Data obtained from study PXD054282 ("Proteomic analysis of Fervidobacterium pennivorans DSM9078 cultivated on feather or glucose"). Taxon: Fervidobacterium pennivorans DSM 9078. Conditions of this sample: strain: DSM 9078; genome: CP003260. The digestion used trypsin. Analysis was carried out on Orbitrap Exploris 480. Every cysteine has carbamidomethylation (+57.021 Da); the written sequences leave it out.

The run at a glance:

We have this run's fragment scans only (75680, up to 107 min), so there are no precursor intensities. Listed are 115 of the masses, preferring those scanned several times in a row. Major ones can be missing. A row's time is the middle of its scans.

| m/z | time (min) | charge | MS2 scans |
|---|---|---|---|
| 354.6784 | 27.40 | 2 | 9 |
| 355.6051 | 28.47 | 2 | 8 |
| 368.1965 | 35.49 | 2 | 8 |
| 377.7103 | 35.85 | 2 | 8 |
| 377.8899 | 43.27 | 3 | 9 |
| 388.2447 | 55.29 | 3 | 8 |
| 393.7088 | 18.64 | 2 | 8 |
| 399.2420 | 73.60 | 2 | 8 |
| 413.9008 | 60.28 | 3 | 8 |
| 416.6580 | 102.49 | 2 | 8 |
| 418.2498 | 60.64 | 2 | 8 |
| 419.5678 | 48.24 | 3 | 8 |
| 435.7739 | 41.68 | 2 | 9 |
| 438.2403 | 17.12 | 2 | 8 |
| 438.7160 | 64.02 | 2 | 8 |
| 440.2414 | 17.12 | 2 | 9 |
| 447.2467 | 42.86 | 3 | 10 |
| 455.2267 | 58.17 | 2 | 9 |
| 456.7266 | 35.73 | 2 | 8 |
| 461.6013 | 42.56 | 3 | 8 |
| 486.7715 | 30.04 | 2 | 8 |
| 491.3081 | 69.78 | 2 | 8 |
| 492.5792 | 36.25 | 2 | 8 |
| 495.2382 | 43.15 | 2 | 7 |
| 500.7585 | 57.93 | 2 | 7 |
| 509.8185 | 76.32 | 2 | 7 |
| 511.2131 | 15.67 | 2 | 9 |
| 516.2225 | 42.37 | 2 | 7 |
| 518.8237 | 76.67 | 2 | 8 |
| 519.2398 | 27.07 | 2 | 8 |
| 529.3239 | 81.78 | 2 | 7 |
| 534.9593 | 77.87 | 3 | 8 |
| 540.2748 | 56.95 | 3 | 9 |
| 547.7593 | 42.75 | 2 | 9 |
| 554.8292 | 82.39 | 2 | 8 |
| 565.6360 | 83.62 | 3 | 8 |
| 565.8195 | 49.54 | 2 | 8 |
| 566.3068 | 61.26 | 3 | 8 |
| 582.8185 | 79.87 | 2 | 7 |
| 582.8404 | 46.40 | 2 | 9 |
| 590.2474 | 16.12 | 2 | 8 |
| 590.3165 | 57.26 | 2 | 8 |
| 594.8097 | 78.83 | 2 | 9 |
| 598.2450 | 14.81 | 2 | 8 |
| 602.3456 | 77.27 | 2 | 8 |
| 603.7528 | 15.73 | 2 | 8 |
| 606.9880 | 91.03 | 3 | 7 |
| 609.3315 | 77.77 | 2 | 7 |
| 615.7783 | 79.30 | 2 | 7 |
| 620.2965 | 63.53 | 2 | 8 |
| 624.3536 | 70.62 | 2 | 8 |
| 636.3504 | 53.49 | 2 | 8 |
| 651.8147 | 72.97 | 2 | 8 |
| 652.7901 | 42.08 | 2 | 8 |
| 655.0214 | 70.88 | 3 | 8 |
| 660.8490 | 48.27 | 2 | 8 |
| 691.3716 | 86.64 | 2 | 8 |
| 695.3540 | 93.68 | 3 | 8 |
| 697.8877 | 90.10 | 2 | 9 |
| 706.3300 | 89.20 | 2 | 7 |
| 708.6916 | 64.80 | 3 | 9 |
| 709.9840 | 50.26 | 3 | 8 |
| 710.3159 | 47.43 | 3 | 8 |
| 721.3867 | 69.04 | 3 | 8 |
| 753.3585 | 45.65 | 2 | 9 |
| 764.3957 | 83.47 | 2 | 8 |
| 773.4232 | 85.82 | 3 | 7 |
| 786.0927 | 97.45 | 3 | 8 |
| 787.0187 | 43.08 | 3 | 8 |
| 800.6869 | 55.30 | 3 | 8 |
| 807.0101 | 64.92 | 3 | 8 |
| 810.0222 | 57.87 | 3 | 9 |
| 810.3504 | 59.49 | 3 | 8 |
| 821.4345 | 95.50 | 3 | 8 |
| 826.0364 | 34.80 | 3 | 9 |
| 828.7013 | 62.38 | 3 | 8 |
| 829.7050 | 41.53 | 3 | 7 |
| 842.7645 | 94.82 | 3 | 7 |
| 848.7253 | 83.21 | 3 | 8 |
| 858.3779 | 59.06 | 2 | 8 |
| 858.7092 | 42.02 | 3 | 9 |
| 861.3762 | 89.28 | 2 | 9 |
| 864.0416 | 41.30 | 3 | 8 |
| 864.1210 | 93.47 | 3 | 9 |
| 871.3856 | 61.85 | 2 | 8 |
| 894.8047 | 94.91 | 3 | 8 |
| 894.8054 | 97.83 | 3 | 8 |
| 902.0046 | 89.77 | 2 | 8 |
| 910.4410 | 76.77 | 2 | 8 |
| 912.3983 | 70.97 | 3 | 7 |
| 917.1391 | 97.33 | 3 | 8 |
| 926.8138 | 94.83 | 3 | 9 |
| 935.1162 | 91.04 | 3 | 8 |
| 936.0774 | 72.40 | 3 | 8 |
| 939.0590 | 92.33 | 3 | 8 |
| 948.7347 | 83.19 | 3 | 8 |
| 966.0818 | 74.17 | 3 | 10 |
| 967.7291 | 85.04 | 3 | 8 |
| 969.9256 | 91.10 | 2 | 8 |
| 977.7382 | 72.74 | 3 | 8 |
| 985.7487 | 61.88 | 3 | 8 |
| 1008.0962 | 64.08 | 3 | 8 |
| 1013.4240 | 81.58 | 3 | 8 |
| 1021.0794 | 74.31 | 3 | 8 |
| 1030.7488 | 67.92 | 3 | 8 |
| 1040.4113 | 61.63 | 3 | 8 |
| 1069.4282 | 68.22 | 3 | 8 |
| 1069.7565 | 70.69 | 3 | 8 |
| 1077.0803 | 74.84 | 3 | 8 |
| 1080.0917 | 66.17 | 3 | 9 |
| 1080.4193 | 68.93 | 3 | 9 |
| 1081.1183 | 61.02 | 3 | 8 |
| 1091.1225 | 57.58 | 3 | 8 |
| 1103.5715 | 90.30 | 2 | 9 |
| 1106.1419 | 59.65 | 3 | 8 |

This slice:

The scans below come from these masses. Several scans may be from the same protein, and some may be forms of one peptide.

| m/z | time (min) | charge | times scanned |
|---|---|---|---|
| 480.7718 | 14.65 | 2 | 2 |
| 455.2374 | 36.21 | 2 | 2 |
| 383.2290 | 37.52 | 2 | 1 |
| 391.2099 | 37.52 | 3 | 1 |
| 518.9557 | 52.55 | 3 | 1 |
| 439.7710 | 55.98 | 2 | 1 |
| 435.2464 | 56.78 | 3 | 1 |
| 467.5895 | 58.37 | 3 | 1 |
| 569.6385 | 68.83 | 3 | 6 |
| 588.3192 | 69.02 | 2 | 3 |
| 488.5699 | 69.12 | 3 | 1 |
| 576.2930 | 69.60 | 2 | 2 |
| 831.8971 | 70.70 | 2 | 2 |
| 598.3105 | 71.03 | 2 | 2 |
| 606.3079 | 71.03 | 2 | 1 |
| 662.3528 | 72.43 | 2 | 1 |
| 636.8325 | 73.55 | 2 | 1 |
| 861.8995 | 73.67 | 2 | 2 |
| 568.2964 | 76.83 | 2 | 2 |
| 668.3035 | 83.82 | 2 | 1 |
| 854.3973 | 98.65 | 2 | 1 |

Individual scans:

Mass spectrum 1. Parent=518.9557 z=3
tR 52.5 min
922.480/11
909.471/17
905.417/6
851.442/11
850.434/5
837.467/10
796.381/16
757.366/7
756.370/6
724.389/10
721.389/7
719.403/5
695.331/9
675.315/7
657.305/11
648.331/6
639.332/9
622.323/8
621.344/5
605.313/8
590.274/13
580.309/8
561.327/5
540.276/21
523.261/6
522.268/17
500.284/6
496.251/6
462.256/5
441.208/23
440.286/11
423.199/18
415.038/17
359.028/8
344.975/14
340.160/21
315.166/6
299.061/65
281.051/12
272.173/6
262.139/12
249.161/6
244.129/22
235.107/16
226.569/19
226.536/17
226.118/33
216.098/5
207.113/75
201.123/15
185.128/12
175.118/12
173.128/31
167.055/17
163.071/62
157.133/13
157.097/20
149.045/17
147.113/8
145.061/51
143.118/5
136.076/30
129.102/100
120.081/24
Fragment matches: 175.118 is y(1)+; 580.309 is y(4)+; 695.331 is y(5)+; 796.381 is y(6)+; 909.471 is y(7)+; 721.389 is y(11)++; 648.331 is y(10)-H2O++; 500.284 is b(4)-H2O+; 120.081 is Imm-F; 136.076 is Imm-Y
Putative IDs: {"LKEFKLTDEYLR": "highly likely"}

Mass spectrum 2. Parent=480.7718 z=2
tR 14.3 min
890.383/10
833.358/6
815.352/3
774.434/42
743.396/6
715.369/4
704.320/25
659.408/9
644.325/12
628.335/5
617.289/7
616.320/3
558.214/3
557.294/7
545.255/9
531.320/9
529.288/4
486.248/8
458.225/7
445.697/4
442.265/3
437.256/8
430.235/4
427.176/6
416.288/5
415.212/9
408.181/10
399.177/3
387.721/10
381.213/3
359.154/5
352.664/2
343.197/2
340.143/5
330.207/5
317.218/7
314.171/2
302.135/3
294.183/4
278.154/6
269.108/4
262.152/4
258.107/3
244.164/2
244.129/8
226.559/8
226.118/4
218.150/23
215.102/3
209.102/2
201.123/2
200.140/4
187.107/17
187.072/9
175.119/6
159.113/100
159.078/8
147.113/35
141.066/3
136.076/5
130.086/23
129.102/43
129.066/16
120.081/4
Fragment matches: 147.113 is y(1)+; 218.150 is y(2)+; 317.218 is y(3)+; 416.288 is y(4)+; 659.408 is y(6)+; 330.207 is y(6)++; 774.434 is y(7)+; 387.721 is y(7)++; 437.256 is y(8)++; 187.107 is b(2)+; 302.135 is b(3)+; 545.255 is b(5)+; 644.325 is b(6)+; 743.396 is b(7)+; 129.102 is y(1)-H2O+; 130.086 is y(1)-NH3+; 200.140 is y(2)-H2O+; 201.123 is y(2)-NH3+; 159.113 is a(2)+; 215.102 is internal-VD; 244.129 is internal-DK; 314.171 is internal-DVV; 343.197 is internal-VDK; 359.154 is internal-DKD; 442.265 is internal-KDVV; 458.225 is internal-VDKD
Putative IDs: {"SVDKDVVAK": "almost certain"}

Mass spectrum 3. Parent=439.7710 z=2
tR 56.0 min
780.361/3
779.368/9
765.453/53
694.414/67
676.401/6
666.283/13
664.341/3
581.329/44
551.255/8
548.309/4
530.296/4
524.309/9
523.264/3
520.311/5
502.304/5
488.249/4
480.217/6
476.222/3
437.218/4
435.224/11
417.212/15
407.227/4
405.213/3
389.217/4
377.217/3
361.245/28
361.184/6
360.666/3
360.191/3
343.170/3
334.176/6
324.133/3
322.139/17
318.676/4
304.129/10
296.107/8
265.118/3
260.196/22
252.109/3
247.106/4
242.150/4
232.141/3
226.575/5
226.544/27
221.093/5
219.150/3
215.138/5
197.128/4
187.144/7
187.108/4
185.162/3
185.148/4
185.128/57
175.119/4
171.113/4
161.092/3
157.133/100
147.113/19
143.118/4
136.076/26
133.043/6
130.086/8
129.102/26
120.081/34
Fragment matches: 147.113 is y(1)+; 260.196 is y(2)+; 361.245 is y(3)+; 524.309 is y(4)+; 581.329 is y(5)+; 694.414 is y(6)+; 765.453 is y(7)+; 185.128 is b(2)+; 129.102 is y(1)-H2O+; 130.086 is y(1)-NH3+; 676.401 is y(6)-H2O+; 157.133 is a(2)+; 143.118 is internal-LG-CO; 171.113 is internal-LG; 187.144 is internal-TL-CO; 197.128 is internal-TL-H2O; 215.138 is internal-TL; 221.093 is internal-GY; 242.150 is internal-ALG; 247.106 is internal-YT-H2O; 265.118 is internal-YT; 304.129 is internal-GYT-H2O; 322.139 is internal-GYT; 334.176 is internal-LGY; 405.213 is internal-ALGY; 435.224 is internal-LGYT; 136.076 is Imm-Y
Putative IDs: {"LALGYTLK": "almost certain"}

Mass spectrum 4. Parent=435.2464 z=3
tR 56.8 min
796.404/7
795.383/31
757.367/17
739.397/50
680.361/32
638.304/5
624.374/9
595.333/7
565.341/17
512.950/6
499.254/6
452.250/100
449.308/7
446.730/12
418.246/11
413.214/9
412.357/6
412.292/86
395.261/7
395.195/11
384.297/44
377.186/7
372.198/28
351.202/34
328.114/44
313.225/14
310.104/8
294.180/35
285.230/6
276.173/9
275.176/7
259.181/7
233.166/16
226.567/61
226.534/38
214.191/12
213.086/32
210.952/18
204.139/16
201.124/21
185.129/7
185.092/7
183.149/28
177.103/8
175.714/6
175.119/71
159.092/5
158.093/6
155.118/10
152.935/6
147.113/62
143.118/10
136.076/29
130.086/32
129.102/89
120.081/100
Fragment matches: 147.113 is y(1)+; 294.180 is y(2)+; 351.202 is y(3)+; 452.250 is y(4)+; 565.341 is y(5)+; 680.361 is y(6)+; 795.383 is y(7)+; 446.730 is y(8)++; 313.225 is b(3)+; 412.292 is b(4)+; 624.374 is b(6)+; 739.397 is b(7)+; 129.102 is y(1)-H2O+; 130.086 is y(1)-NH3+; 276.173 is y(2)-H2O+; 395.261 is b(4)-NH3+; 214.191 is a(2)+; 285.230 is a(3)+; 384.297 is a(4)+; 185.092 is internal-PD-CO; 185.129 is internal-IA; 213.086 is internal-PD; 328.114 is internal-PDD; 120.081 is Imm-F
Putative IDs: {"KIAVPDDITGFK": "almost certain"}

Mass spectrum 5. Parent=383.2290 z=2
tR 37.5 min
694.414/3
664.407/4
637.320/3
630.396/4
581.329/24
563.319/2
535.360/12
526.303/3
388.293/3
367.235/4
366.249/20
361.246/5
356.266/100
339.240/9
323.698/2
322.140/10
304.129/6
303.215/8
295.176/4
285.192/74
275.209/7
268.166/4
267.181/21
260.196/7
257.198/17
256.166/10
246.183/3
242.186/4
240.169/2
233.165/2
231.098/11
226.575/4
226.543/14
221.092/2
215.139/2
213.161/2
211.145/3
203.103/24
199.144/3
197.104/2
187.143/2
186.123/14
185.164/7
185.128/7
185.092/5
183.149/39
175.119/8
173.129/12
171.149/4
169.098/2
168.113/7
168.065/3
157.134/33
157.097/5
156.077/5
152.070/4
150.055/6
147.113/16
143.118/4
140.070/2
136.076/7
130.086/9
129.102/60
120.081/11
Against scan 3, this peptide measures about 113.08 Da lighter. The peaks in common include scan 3's y(1)+, y(2)+, y(3)+, y(5)+ and y(6)+.
Fragment matches: 147.113 is y(1)+; 260.196 is y(2)+; 361.246 is y(3)+; 581.329 is y(5)+; 694.414 is y(6)+; 185.128 is b(2)+; 129.102 is y(1)-H2O+; 130.086 is y(1)-NH3+; 242.186 is y(2)-H2O+; 563.319 is y(5)-H2O+; 157.134 is a(2)+; 136.076 is Imm-Y
Putative IDs: {"ALGYTLK": "more likely than not"}

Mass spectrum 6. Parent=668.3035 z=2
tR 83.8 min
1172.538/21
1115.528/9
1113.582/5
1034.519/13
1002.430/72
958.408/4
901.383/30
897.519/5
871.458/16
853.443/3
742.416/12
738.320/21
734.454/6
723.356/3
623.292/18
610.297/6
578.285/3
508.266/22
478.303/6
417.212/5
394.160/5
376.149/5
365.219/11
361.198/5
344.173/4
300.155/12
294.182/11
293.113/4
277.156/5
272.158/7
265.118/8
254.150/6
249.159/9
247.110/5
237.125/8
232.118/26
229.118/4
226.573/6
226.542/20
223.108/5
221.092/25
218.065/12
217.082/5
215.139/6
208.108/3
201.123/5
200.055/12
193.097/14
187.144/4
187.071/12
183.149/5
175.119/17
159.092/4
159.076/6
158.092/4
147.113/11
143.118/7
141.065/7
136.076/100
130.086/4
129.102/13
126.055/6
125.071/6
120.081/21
Fragment matches: 175.119 is y(1)+; 361.198 is y(2)+; 508.266 is y(3)+; 623.292 is y(4)+; 738.320 is y(5)+; 901.383 is y(6)+; 1002.430 is y(7)+; 1172.538 is y(9)+; 221.092 is b(2)+; 158.092 is y(1)-NH3+; 344.173 is y(2)-NH3+; 417.212 is b(4)-H2O+; 193.097 is a(2)+; 187.144 is internal-IT-CO; 215.139 is internal-IT; 237.125 is internal-TY-CO; 254.150 is internal-GIT-H2O; 265.118 is internal-TY; 272.158 is internal-GIT; 120.081 is Imm-F; 136.076 is Imm-Y; 159.092 is Imm-W
Putative IDs: {"YGITYDDFWR": "almost certain"}
Another precursor seems to contribute: ADLYETYLAFK, charge 2, m/z 667.34; its peaks: 147.113 is y(1)+; 187.071 is b(2)+; 294.182 is y(2)+; 300.155 is b(3)+; 365.219 is y(3)+; 478.303 is y(4)+; 742.416 is y(6)+; 871.458 is y(7)+; 1034.519 is y(8)+

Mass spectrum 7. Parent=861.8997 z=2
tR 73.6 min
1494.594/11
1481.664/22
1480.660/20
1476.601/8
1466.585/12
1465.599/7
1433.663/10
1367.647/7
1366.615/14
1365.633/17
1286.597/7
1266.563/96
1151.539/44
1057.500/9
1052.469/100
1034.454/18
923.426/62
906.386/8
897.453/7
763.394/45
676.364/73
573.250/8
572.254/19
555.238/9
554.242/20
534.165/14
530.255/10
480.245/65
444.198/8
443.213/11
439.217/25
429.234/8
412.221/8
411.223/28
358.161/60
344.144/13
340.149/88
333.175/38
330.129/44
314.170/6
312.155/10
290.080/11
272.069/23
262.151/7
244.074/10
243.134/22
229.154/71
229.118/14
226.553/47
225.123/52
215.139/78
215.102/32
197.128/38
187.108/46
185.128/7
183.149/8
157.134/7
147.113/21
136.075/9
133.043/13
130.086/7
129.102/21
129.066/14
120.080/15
Fragment matches: 147.113 is y(1)+; 333.175 is y(3)+; 480.245 is y(4)+; 676.364 is y(6)+; 763.394 is y(7)+; 923.426 is y(8)+; 1052.469 is y(9)+; 1151.539 is y(10)+; 1266.563 is y(11)+; 1365.633 is y(12)+; 1480.660 is y(13)+; 243.134 is b(2)+; 358.161 is b(3)+; 572.254 is b(5)+; 129.102 is y(1)-H2O+; 130.086 is y(1)-NH3+; 1034.454 is y(9)-H2O+; 225.123 is b(2)-H2O+; 340.149 is b(3)-H2O+; 439.217 is b(4)-H2O+; 554.242 is b(5)-H2O+; 215.139 is a(2)+; 187.108 is internal-DV-CO; 197.128 is internal-PV; 215.102 is internal-DV; 229.118 is internal-LD; 272.069 is internal-EC-H2O; 290.080 is internal-EC; 314.170 is internal-VDV; 330.129 is internal-DVD; 344.144 is internal-DVE; 443.213 is internal-LDVD; 530.255 is internal-PVFGE; 120.080 is Imm-F; 133.043 is Imm-C(cam); 1481.664 is y(13)+ isotope
Putative IDs: {"ELDVDVECSPVFGEK": "almost certain"}

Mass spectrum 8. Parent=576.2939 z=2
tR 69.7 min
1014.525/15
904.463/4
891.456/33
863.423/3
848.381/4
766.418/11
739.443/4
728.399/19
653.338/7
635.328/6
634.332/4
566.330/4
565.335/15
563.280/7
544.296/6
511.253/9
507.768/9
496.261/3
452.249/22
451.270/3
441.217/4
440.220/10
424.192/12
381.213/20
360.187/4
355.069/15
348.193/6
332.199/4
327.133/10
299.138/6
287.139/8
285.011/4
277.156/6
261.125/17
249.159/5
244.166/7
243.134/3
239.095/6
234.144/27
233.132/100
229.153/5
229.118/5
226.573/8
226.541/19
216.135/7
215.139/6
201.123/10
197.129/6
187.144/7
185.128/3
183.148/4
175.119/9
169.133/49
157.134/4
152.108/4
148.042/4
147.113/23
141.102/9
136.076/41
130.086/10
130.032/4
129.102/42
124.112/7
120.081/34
Fragment matches: 147.113 is y(1)+; 234.144 is y(2)+; 381.213 is y(3)+; 452.249 is y(4)+; 565.335 is y(5)+; 728.399 is y(6)+; 891.456 is y(7)+; 261.125 is b(2)+; 424.192 is b(3)+; 129.102 is y(1)-H2O+; 130.086 is y(1)-NH3+; 216.135 is y(2)-H2O+; 197.129 is b(2)-CH4SO+; 233.132 is a(2)+; 544.296 is precursor-CH4SO++; 157.134 is internal-LA-CO; 185.128 is internal-LA; 249.159 is internal-IY-CO; 277.156 is internal-IY; 299.138 is internal-YY-CO; 327.133 is internal-YY; 332.199 is internal-LAF; 348.193 is internal-YLA; 440.220 is internal-IYY; 511.253 is internal-YYLA; 120.081 is Imm-F; 136.076 is Imm-Y
Putative IDs: {"M(+15.99)IYYLAFSK": "almost certain"}

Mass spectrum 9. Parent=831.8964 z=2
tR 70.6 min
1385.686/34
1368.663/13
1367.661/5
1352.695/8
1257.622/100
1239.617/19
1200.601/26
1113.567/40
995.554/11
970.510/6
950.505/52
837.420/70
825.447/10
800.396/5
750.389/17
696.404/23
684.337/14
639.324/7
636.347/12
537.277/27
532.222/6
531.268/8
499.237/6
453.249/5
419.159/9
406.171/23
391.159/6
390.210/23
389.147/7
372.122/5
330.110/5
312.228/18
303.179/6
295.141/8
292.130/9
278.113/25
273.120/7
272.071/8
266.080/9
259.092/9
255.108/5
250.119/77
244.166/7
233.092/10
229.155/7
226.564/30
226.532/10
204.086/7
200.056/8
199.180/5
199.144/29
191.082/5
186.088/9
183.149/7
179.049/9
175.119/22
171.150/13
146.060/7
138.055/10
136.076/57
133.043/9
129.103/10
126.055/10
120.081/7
Fragment matches: 175.119 is y(1)+; 303.179 is y(2)+; 390.210 is y(3)+; 537.277 is y(4)+; 636.347 is y(5)+; 750.389 is y(6)+; 837.420 is y(7)+; 950.505 is y(8)+; 1113.567 is y(9)+; 1200.601 is y(10)+; 1257.622 is y(11)+; 1385.686 is y(12)+; 278.113 is b(2)+; 406.171 is b(3)+; 1239.617 is y(11)-H2O+; 1367.661 is y(12)-H2O+; 1368.663 is y(12)-NH3+; 684.337 is y(12)-H2O++; 389.147 is b(3)-NH3+; 250.119 is a(2)+; 186.088 is internal-QG; 255.108 is internal-QGS-H2O; 273.120 is internal-QGS; 292.130 is internal-YQ; 120.081 is Imm-F; 136.076 is Imm-Y
Putative IDs: {"NYQGSYLSNVFSQR": "almost certain"}

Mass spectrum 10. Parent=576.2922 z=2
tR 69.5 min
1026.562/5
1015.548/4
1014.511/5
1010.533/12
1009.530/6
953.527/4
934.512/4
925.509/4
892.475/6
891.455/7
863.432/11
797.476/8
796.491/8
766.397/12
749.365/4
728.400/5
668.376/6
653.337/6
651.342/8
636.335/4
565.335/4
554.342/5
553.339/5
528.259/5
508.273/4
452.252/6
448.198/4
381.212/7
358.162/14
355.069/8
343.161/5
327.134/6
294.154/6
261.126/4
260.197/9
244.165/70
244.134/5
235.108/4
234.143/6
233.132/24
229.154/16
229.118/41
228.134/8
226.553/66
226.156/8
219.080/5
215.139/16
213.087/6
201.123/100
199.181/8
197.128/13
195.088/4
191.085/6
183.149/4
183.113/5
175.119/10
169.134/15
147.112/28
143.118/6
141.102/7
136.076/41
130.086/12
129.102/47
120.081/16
Same precursor as scan 8 and at about the same time. Recurring here: that scan's b(2)+, y(1)+, y(2)+, y(3)+, y(4)+, y(5)+, y(6)+ and y(7)+.
Fragment matches: 147.112 is y(1)+; 234.143 is y(2)+; 381.212 is y(3)+; 452.252 is y(4)+; 565.335 is y(5)+; 728.400 is y(6)+; 891.455 is y(7)+; 261.126 is b(2)+; 129.102 is y(1)-H2O+; 130.086 is y(1)-NH3+; 197.128 is b(2)-CH4SO+; 636.335 is b(5)-CH4SO+; 233.132 is a(2)+; 120.081 is Imm-F; 136.076 is Imm-Y
Putative IDs: {"M(+15.99)IYYLAFSK": "almost certain"}

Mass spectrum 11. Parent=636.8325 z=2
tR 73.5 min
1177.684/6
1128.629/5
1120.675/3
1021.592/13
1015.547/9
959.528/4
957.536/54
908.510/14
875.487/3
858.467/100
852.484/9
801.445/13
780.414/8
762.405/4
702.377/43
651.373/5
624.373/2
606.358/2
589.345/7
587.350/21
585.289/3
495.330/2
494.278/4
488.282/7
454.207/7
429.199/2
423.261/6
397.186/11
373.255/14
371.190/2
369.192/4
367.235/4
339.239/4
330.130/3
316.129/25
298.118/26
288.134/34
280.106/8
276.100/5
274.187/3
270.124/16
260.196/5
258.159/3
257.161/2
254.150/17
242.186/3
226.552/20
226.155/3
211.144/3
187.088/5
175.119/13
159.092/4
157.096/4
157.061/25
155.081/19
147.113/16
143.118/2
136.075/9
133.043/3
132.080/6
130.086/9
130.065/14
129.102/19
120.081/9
Fragment matches: 175.119 is y(1)+; 274.187 is y(2)+; 373.255 is y(3)+; 488.282 is y(4)+; 587.350 is y(5)+; 702.377 is y(6)+; 801.445 is y(7)+; 858.467 is y(8)+; 957.536 is y(9)+; 316.129 is b(2)+; 257.161 is y(2)-NH3+; 298.118 is b(2)-H2O+; 397.186 is b(3)-H2O+; 454.207 is b(4)-H2O+; 288.134 is a(2)+; 129.102 is internal-VG-CO; 157.096 is internal-VG; 330.130 is internal-DVD; 371.190 is internal-VGVD; 429.199 is internal-VDVD; 159.092 is Imm-W
Putative IDs: {"EWVGVDVDVVR": "almost certain"}

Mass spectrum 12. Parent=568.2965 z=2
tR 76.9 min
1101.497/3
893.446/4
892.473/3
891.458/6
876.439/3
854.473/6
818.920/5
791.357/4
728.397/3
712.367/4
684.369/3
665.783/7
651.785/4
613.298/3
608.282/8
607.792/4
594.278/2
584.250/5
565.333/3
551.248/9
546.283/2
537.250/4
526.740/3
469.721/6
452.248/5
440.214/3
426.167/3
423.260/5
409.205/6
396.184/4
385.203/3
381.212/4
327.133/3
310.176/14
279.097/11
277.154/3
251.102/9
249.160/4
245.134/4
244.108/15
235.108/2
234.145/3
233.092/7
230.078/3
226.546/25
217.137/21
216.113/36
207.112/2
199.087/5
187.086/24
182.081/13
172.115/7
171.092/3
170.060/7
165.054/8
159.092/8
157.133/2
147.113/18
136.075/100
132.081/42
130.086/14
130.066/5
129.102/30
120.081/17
Compared with scan 10, this peptide measures about 15.99 Da lighter. The peaks in common include that scan's y(1)+, y(2)+, y(3)+, y(4)+, y(5)+, y(6)+ and y(7)+. Shifted by that mass: scan 10's b(2)+ to 245.134.
Fragment matches: 147.113 is y(1)+; 234.145 is y(2)+; 381.212 is y(3)+; 452.248 is y(4)+; 565.333 is y(5)+; 728.397 is y(6)+; 891.458 is y(7)+; 245.134 is b(2)+; 129.102 is y(1)-H2O+; 130.086 is y(1)-NH3+; 217.137 is a(2)+; 440.214 is internal-IYY; 120.081 is Imm-F; 136.075 is Imm-Y
Putative IDs: {"MIYYLAFSK": "almost certain"}

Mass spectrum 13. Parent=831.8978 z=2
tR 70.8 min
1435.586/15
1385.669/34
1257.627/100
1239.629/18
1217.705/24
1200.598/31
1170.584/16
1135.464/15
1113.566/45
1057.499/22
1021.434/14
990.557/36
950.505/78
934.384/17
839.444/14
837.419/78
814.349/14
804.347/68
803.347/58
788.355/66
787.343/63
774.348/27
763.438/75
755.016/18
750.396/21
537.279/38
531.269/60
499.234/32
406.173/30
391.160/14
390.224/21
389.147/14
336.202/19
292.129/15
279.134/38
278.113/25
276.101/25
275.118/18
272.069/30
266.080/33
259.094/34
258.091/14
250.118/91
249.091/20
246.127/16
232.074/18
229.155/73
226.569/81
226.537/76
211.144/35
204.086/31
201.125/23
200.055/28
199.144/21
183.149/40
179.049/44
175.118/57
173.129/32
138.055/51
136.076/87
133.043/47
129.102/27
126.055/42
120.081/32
Same precursor as scan 9 and at about the same time. Recurring here: scan 9's y(1)+, y(4)+, y(7)+, y(8)+, y(9)+, y(10)+, y(11)+ and y(12)+.
Fragment matches: 175.118 is y(1)+; 537.279 is y(4)+; 837.419 is y(7)+; 950.505 is y(8)+; 1113.566 is y(9)+; 1200.598 is y(10)+; 1257.627 is y(11)+; 1385.669 is y(12)+; 278.113 is b(2)+; 406.173 is b(3)+; 389.147 is b(3)-NH3+; 250.118 is a(2)+; 120.081 is Imm-F; 136.076 is Imm-Y
Putative IDs: {"NYQGSYLSNVFSQR": "almost certain"}

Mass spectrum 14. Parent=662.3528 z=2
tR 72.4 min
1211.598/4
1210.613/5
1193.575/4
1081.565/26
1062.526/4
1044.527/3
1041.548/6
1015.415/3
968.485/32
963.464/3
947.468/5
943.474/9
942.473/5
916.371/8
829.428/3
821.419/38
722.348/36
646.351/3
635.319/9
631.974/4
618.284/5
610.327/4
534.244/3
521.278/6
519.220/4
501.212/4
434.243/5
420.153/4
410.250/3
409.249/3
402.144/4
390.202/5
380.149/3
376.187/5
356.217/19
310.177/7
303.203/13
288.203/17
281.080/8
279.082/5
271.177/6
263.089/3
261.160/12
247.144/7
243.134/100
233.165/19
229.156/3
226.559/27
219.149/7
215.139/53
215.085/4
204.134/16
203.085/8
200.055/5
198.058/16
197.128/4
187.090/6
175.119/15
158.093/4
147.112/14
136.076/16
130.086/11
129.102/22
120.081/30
Fragment matches: 147.112 is y(1)+; 204.134 is y(2)+; 303.203 is y(3)+; 434.243 is y(4)+; 521.278 is y(5)+; 635.319 is y(6)+; 722.348 is y(7)+; 821.419 is y(8)+; 968.485 is y(9)+; 1081.565 is y(10)+; 1210.613 is y(11)+; 243.134 is b(2)+; 356.217 is b(3)+; 129.102 is y(1)-H2O+; 130.086 is y(1)-NH3+; 1193.575 is y(11)-NH3+; 215.139 is a(2)+; 219.149 is internal-FV-CO; 233.165 is internal-LF-CO; 247.144 is internal-FV; 261.160 is internal-LF; 390.202 is internal-ELF; 420.153 is internal-SNSM; 120.081 is Imm-F
Putative IDs: {"IELFVSNSMVGK": "almost certain"}

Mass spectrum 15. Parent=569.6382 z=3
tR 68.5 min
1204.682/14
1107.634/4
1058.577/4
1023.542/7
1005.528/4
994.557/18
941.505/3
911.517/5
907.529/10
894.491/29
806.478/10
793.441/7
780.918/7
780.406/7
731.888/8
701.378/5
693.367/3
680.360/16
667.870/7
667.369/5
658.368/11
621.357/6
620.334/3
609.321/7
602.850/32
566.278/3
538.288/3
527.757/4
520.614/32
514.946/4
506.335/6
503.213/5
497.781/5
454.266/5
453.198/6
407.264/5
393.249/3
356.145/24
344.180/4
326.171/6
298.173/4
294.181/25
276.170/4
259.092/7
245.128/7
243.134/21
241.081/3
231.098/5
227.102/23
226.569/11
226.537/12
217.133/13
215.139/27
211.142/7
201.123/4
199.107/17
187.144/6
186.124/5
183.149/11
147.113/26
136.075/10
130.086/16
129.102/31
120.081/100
Fragment matches: 147.113 is y(1)+; 294.181 is y(2)+; 407.264 is y(3)+; 506.335 is y(4)+; 621.357 is y(5)+; 806.478 is y(7)+; 907.529 is y(8)+; 454.266 is y(8)++; 994.557 is y(9)+; 497.781 is y(9)++; 1107.634 is y(10)+; 1204.682 is y(11)+; 602.850 is y(11)++; 667.369 is y(12)++; 731.888 is y(13)++; 780.406 is y(14)++; 520.614 is y(14)+++; 245.128 is b(2)+; 503.213 is b(4)+; 129.102 is y(1)-H2O+; 130.086 is y(1)-NH3+; 276.170 is y(2)-H2O+; 658.368 is y(12)-H2O++; 217.133 is a(2)+; 183.149 is internal-PL-CO; 186.124 is internal-GK; 199.107 is internal-PE-CO; 201.123 is internal-LS; 211.142 is internal-PL; 227.102 is internal-PE; 231.098 is internal-EE-CO; 241.081 is internal-EE-H2O; 259.092 is internal-EE; 298.173 is internal-PLS; 356.145 is internal-PEE; 453.198 is internal-PEEP; 566.278 is internal-PEEPL; 120.081 is Imm-F; 667.870 is y(12)++ isotope
Putative IDs: {"FPEEPLSTGKDVLFK": "almost certain"}
Another precursor seems to contribute: IETLASEVFK, charge 2, m/z 568.81; its peaks: 243.134 is b(2)+; 344.180 is b(3)+; 393.249 is y(3)+; 609.321 is y(5)+; 680.360 is y(6)+; 793.441 is y(7)+; 894.491 is y(8)+

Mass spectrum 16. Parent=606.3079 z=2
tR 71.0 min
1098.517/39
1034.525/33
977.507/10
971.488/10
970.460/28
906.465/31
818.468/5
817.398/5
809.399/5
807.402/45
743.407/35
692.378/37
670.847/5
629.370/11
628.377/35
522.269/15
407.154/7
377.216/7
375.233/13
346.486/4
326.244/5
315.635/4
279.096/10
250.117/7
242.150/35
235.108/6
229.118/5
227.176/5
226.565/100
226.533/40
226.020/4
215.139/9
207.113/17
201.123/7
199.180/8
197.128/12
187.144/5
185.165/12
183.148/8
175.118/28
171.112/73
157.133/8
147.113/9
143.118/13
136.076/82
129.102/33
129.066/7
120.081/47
Fragment matches: 175.118 is y(1)+; 375.233 is y(3)+; 522.269 is y(4)+; 692.378 is y(6)+; 807.402 is y(7)+; 970.460 is y(8)+; 1098.517 is y(10)+; 171.112 is b(2)+; 242.150 is b(3)+; 628.377 is y(6)-CH4SO+; 743.407 is y(7)-CH4SO+; 906.465 is y(8)-CH4SO+; 977.507 is y(9)-CH4SO+; 1034.525 is y(10)-CH4SO+; 143.118 is a(2)+; 129.066 is internal-GA; 201.123 is internal-SL; 207.113 is internal-AY-CO; 235.108 is internal-AY; 279.096 is internal-YD; 407.154 is internal-GAYD; 136.076 is Imm-Y
Putative IDs: {"IGAYDGIM(+15.99)SLR": "almost certain"}

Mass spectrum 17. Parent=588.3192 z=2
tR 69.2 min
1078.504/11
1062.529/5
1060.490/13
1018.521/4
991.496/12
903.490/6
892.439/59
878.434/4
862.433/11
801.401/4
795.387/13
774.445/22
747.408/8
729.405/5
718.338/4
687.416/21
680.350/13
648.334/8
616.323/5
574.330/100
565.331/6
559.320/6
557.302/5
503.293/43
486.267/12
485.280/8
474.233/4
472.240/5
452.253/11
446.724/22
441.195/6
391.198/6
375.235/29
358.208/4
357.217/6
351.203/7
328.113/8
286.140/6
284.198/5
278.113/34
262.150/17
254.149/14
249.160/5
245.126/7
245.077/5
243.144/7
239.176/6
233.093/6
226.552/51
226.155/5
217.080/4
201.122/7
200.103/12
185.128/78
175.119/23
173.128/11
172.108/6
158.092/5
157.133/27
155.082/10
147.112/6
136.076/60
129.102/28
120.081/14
Relative to scan 4, the neutral mass is about 128.09 Da lighter. Recurring here: scan 4's y(1)+, y(3)+, y(4)+, y(5)+, y(6)+, y(7)+ and y(8)++. Moved by the same mass: scan 4's b(3)+ to 185.128 (b(2)+ here), b(4)+ to 284.198 (b(3)+ here).
Fragment matches: 147.112 is y(1)+; 351.203 is y(3)+; 452.253 is y(4)+; 565.331 is y(5)+; 680.350 is y(6)+; 795.387 is y(7)+; 892.439 is y(8)+; 446.724 is y(8)++; 991.496 is y(9)+; 1062.529 is y(10)+; 185.128 is b(2)+; 284.198 is b(3)+; 129.102 is y(1)-H2O+; 157.133 is a(2)+; 328.113 is internal-PDD; 441.195 is internal-PDDI; 120.081 is Imm-F
Putative IDs: {"IAVPDDITGFK": "almost certain"}
Another precursor seems to contribute: YNIKEVDESLAQLSR, charge 3, m/z 588.98; its peaks: 175.119 is y(1)+; 262.150 is y(2)+; 278.113 is b(2)+; 375.235 is y(3)+; 391.198 is b(3)+; 503.293 is y(4)+; 574.330 is y(5)+; 648.334 is b(5)+; 687.416 is y(6)+; 774.445 is y(7)+; 862.433 is b(7)+; 903.490 is y(8)+; 1018.521 is y(9)+; 1078.504 is b(9)+

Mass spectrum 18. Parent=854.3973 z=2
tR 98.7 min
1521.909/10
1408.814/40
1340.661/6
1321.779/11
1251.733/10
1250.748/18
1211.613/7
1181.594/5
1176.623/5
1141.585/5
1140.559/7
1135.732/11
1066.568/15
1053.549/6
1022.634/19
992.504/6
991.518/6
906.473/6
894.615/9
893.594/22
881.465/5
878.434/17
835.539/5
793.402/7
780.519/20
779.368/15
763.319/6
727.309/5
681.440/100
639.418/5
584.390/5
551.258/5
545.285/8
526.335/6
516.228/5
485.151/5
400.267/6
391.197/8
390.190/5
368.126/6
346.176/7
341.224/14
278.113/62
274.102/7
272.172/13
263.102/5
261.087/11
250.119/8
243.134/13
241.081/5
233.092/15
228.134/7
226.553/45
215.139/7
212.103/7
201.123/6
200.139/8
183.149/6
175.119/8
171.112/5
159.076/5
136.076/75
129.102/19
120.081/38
Fragment matches: 175.119 is y(1)+; 545.285 is y(4)+; 793.402 is y(6)+; 906.473 is y(7)+; 1053.549 is y(8)+; 1211.613 is y(10)+; 1340.661 is y(11)+; 368.126 is b(3)+; 120.081 is Imm-F; 136.076 is Imm-Y
Putative IDs: {"M(+15.99)GYEASFLTFPWSR": "more likely than not"}
Another precursor seems to contribute: YNIEEEDFISADLELVPALKPR, charge 3, m/z 854.44; its peaks: 272.172 is y(2)+; 278.113 is b(2)+; 391.197 is b(3)+; 400.267 is y(3)+; 584.390 is y(5)+; 681.440 is y(6)+; 893.594 is y(8)+; 1022.634 is y(9)+; 1250.748 is y(11)+; 1321.779 is y(12)+; 1408.814 is y(13)+

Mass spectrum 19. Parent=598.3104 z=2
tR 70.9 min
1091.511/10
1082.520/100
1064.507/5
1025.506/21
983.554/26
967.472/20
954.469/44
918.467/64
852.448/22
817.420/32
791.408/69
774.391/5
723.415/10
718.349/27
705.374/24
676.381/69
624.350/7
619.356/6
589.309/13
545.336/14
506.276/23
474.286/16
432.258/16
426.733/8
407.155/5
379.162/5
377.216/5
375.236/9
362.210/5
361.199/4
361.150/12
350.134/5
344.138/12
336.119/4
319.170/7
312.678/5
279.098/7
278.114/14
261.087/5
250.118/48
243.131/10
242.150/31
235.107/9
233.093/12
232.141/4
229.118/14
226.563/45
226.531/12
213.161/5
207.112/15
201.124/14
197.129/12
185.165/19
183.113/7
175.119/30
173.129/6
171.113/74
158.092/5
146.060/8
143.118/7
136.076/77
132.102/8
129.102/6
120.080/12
Relative to scan 16, the neutral mass is about 16.00 Da lighter. Recurring here: that scan's b(2)+, b(3)+, y(1)+ and y(3)+. Moved by the same mass: scan 16's y(4)+ to 506.276, y(6)+ to 676.381, y(7)+ to 791.408, y(8)+ to 954.469, y(10)+ to 1082.520.
Fragment matches: 175.119 is y(1)+; 375.236 is y(3)+; 506.276 is y(4)+; 619.356 is y(5)+; 676.381 is y(6)+; 791.408 is y(7)+; 954.469 is y(8)+; 1025.506 is y(9)+; 1082.520 is y(10)+; 171.113 is b(2)+; 242.150 is b(3)+; 158.092 is y(1)-NH3+; 143.118 is a(2)+; 589.309 is precursor-H2O++; 173.129 is internal-SL-CO; 183.113 is internal-SL-H2O; 201.124 is internal-SL; 207.112 is internal-AY-CO; 235.107 is internal-AY; 279.098 is internal-YD; 336.119 is internal-YDG; 350.134 is internal-AYD; 407.155 is internal-GAYD; 136.076 is Imm-Y
Putative IDs: {"IGAYDGIMSLR": "almost certain"}
Another precursor seems to contribute: NYTVEDIWR, charge 2, m/z 598.29; its peaks: 278.114 is b(2)+; 361.199 is y(2)+; 379.162 is b(3)+; 474.286 is y(3)+; 718.349 is y(5)+; 817.420 is y(6)+; 918.467 is y(7)+

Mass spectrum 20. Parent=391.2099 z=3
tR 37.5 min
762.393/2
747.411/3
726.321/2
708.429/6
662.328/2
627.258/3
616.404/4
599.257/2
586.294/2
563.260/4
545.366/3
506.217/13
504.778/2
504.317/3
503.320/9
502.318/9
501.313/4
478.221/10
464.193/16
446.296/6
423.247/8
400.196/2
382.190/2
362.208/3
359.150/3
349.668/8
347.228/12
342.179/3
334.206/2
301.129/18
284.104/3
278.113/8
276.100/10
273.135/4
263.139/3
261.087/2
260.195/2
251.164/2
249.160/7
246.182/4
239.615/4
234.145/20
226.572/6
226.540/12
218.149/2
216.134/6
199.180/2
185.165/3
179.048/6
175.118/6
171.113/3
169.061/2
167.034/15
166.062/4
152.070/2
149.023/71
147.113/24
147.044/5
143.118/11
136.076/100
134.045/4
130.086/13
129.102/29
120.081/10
Fragment matches: 147.113 is y(1)+; 234.145 is y(2)+; 347.228 is y(3)+; 446.296 is y(4)+; 545.366 is y(5)+; 708.429 is y(6)+; 423.247 is y(7)++; 504.778 is y(8)++; 464.193 is b(3)+; 627.258 is b(4)+; 726.321 is b(5)+; 129.102 is y(1)-H2O+; 130.086 is y(1)-NH3+; 216.134 is y(2)-H2O+; 599.257 is a(4)+; 362.208 is internal-YVV; 400.196 is internal-HYV; 563.260 is internal-YHYV; 136.076 is Imm-Y
Putative IDs: {"YYHYVVLSK": "almost certain"}

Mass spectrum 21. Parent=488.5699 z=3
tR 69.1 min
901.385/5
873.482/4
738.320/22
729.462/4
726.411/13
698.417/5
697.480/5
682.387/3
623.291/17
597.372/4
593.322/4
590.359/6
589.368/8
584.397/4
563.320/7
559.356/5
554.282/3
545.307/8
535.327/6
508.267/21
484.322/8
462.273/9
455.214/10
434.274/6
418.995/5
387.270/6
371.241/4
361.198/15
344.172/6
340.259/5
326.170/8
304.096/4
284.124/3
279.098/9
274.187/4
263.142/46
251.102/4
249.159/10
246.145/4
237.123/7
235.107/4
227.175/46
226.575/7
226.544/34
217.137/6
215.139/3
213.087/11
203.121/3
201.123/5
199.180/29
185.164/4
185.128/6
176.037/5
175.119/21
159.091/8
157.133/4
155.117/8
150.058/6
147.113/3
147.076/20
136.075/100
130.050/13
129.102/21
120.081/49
Compared with scan 6, the neutral mass is about 128.10 Da heavier. Shared peaks include scan 6's y(1)+, y(2)+, y(3)+, y(4)+, y(5)+ and y(6)+.
Fragment matches: 175.119 is y(1)+; 361.198 is y(2)+; 508.267 is y(3)+; 623.291 is y(4)+; 738.320 is y(5)+; 901.385 is y(6)+; 462.273 is b(4)+; 563.320 is b(5)+; 344.172 is y(2)-NH3+; 545.307 is b(5)-H2O+; 434.274 is a(4)+; 535.327 is a(5)+; 120.081 is Imm-F; 136.075 is Imm-Y; 159.091 is Imm-W
Putative IDs: {"KYGITYDDFWR": "almost certain"}
Another precursor seems to contribute: VVRIEEFTTLVR, charge 3, m/z 487.95; its peaks: 274.187 is y(2)+; 387.270 is y(3)+; 589.368 is y(5)+; 597.372 is b(5)+; 726.411 is b(6)+; 873.482 is b(7)+

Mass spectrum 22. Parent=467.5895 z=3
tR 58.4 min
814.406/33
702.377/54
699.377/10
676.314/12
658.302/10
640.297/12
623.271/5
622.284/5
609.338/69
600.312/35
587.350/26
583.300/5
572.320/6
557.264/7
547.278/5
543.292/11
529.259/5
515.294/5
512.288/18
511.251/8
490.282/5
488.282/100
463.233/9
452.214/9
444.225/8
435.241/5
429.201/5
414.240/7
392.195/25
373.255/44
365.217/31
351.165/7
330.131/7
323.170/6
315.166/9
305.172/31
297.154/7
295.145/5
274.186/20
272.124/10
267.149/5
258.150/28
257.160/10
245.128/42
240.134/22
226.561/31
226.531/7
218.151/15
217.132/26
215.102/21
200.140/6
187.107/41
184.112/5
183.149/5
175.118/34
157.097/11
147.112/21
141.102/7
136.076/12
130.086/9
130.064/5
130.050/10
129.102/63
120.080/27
Against scan 11, this peptide measures about 128.10 Da heavier. The peaks in common include scan 11's y(1)+, y(2)+, y(3)+, y(4)+, y(5)+ and y(6)+. Shifted by that mass: scan 11's b(2)+ to 444.225 (b(3)+ here).
Fragment matches: 175.118 is y(1)+; 274.186 is y(2)+; 373.255 is y(3)+; 488.282 is y(4)+; 587.350 is y(5)+; 702.377 is y(6)+; 444.225 is b(3)+; 543.292 is b(4)+; 600.312 is b(5)+; 699.377 is b(6)+; 814.406 is b(7)+; 257.160 is y(2)-NH3+; 240.134 is b(2)-H2O+; 515.294 is a(4)+; 572.320 is a(5)+; 272.124 is internal-GVD; 330.131 is internal-DVD
Putative IDs: {"KEWVGVDVDVVR": "almost certain"}

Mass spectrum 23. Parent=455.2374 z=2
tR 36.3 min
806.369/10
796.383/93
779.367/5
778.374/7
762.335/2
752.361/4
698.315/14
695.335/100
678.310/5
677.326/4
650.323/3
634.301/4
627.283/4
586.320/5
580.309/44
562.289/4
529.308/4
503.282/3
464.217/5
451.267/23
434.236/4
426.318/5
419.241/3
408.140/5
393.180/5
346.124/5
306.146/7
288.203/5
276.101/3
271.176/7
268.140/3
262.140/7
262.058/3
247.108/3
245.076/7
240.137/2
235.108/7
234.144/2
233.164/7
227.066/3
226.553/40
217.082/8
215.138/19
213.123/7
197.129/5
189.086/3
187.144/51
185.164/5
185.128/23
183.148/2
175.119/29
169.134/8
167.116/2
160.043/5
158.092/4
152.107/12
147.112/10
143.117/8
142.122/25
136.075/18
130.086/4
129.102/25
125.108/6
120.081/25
Against scan 1, this peptide measures about 645.39 Da lighter. Recurring here: that scan's y(1)+, y(4)+, y(5)+ and y(6)+.
Fragment matches: 175.119 is y(1)+; 288.203 is y(2)+; 451.267 is y(3)+; 580.309 is y(4)+; 695.335 is y(5)+; 796.383 is y(6)+; 215.138 is b(2)+; 158.092 is y(1)-NH3+; 271.176 is y(2)-NH3+; 434.236 is y(3)-NH3+; 677.326 is y(5)-H2O+; 678.310 is y(5)-NH3+; 778.374 is y(6)-H2O+; 197.129 is b(2)-H2O+; 187.144 is a(2)+; 189.086 is internal-TD-CO; 217.082 is internal-TD; 227.066 is internal-DE-H2O; 245.076 is internal-DE; 346.124 is internal-TDE; 408.140 is internal-DEY; 136.075 is Imm-Y
Putative IDs: {"LTDEYLR": "more likely than not", "ITDEIYR": "less likely"}

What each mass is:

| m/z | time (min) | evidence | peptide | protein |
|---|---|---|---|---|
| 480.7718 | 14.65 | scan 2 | SVDKDVVAK | Periplasmic component of amino acid ABC-type transporter/signal transduction system (H9UEN7) |
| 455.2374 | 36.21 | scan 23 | LTDEYLR (uncertain) | Periplasmic component of amino acid ABC-type transporter/signal transduction system (H9UEN7), if the peptide is right |
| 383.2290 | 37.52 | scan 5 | ALGYTLK (uncertain) | Periplasmic component of amino acid ABC-type transporter/signal transduction system (H9UEN7), if the peptide is right |
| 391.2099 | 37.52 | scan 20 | YYHYVVLSK | Periplasmic component of amino acid ABC-type transporter/signal transduction system (H9UEN7) |
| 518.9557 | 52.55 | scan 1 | LKEFKLTDEYLR | Periplasmic component of amino acid ABC-type transporter/signal transduction system (H9UEN7) |
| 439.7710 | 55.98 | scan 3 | LALGYTLK | Periplasmic component of amino acid ABC-type transporter/signal transduction system (H9UEN7) |
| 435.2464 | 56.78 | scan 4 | KIAVPDDITGFK | Periplasmic component of amino acid ABC-type transporter/signal transduction system (H9UEN7) |
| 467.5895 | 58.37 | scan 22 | KEWVGVDVDVVR | Periplasmic component of amino acid ABC-type transporter/signal transduction system (H9UEN7) |
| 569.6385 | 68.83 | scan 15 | FPEEPLSTGKDVLFK | Periplasmic component of amino acid ABC-type transporter/signal transduction system (H9UEN7) |
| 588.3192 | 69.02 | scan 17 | IAVPDDITGFK | Periplasmic component of amino acid ABC-type transporter/signal transduction system (H9UEN7) |
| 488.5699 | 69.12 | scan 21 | KYGITYDDFWR | Periplasmic component of amino acid ABC-type transporter/signal transduction system (H9UEN7) |
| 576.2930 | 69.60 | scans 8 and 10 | M(+15.99)IYYLAFSK | Periplasmic component of amino acid ABC-type transporter/signal transduction system (H9UEN7) |
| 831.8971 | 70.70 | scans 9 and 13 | NYQGSYLSNVFSQR | Periplasmic component of amino acid ABC-type transporter/signal transduction system (H9UEN7) |
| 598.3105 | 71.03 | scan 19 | IGAYDGIMSLR | Periplasmic component of amino acid ABC-type transporter/signal transduction system (H9UEN7) |
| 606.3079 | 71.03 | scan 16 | IGAYDGIM(+15.99)SLR | Periplasmic component of amino acid ABC-type transporter/signal transduction system (H9UEN7) |
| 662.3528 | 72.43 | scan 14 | IELFVSNSMVGK | Periplasmic component of amino acid ABC-type transporter/signal transduction system (H9UEN7) |
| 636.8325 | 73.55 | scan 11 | EWVGVDVDVVR | Periplasmic component of amino acid ABC-type transporter/signal transduction system (H9UEN7) |
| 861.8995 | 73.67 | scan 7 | ELDVDVECSPVFGEK | Periplasmic component of amino acid ABC-type transporter/signal transduction system (H9UEN7) |
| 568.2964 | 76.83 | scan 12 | MIYYLAFSK | Periplasmic component of amino acid ABC-type transporter/signal transduction system (H9UEN7) |
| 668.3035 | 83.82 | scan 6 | YGITYDDFWR | Periplasmic component of amino acid ABC-type transporter/signal transduction system (H9UEN7) |
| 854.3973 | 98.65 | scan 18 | M(+15.99)GYEASFLTFPWSR (uncertain) | Periplasmic component of amino acid ABC-type transporter/signal transduction system (H9UEN7), if the peptide is right |

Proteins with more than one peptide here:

- Scans 1, 2, 3, 4, 6, 7, 8, 9, 10, 11, 12, 13, 14, 15, 16, 17, 19, 20, 21 and 22: 16 peptides of Periplasmic component of amino acid ABC-type transporter/signal transduction system (Ferpe_1931, H9UEN7). These scans cover residues 189-196, 212-229, 280-291, 317-327, 338-352, 391-402, 409-420, 425-474 and 478-488 of its 488 residues. Scans 5, 18 and 23 may belong here too.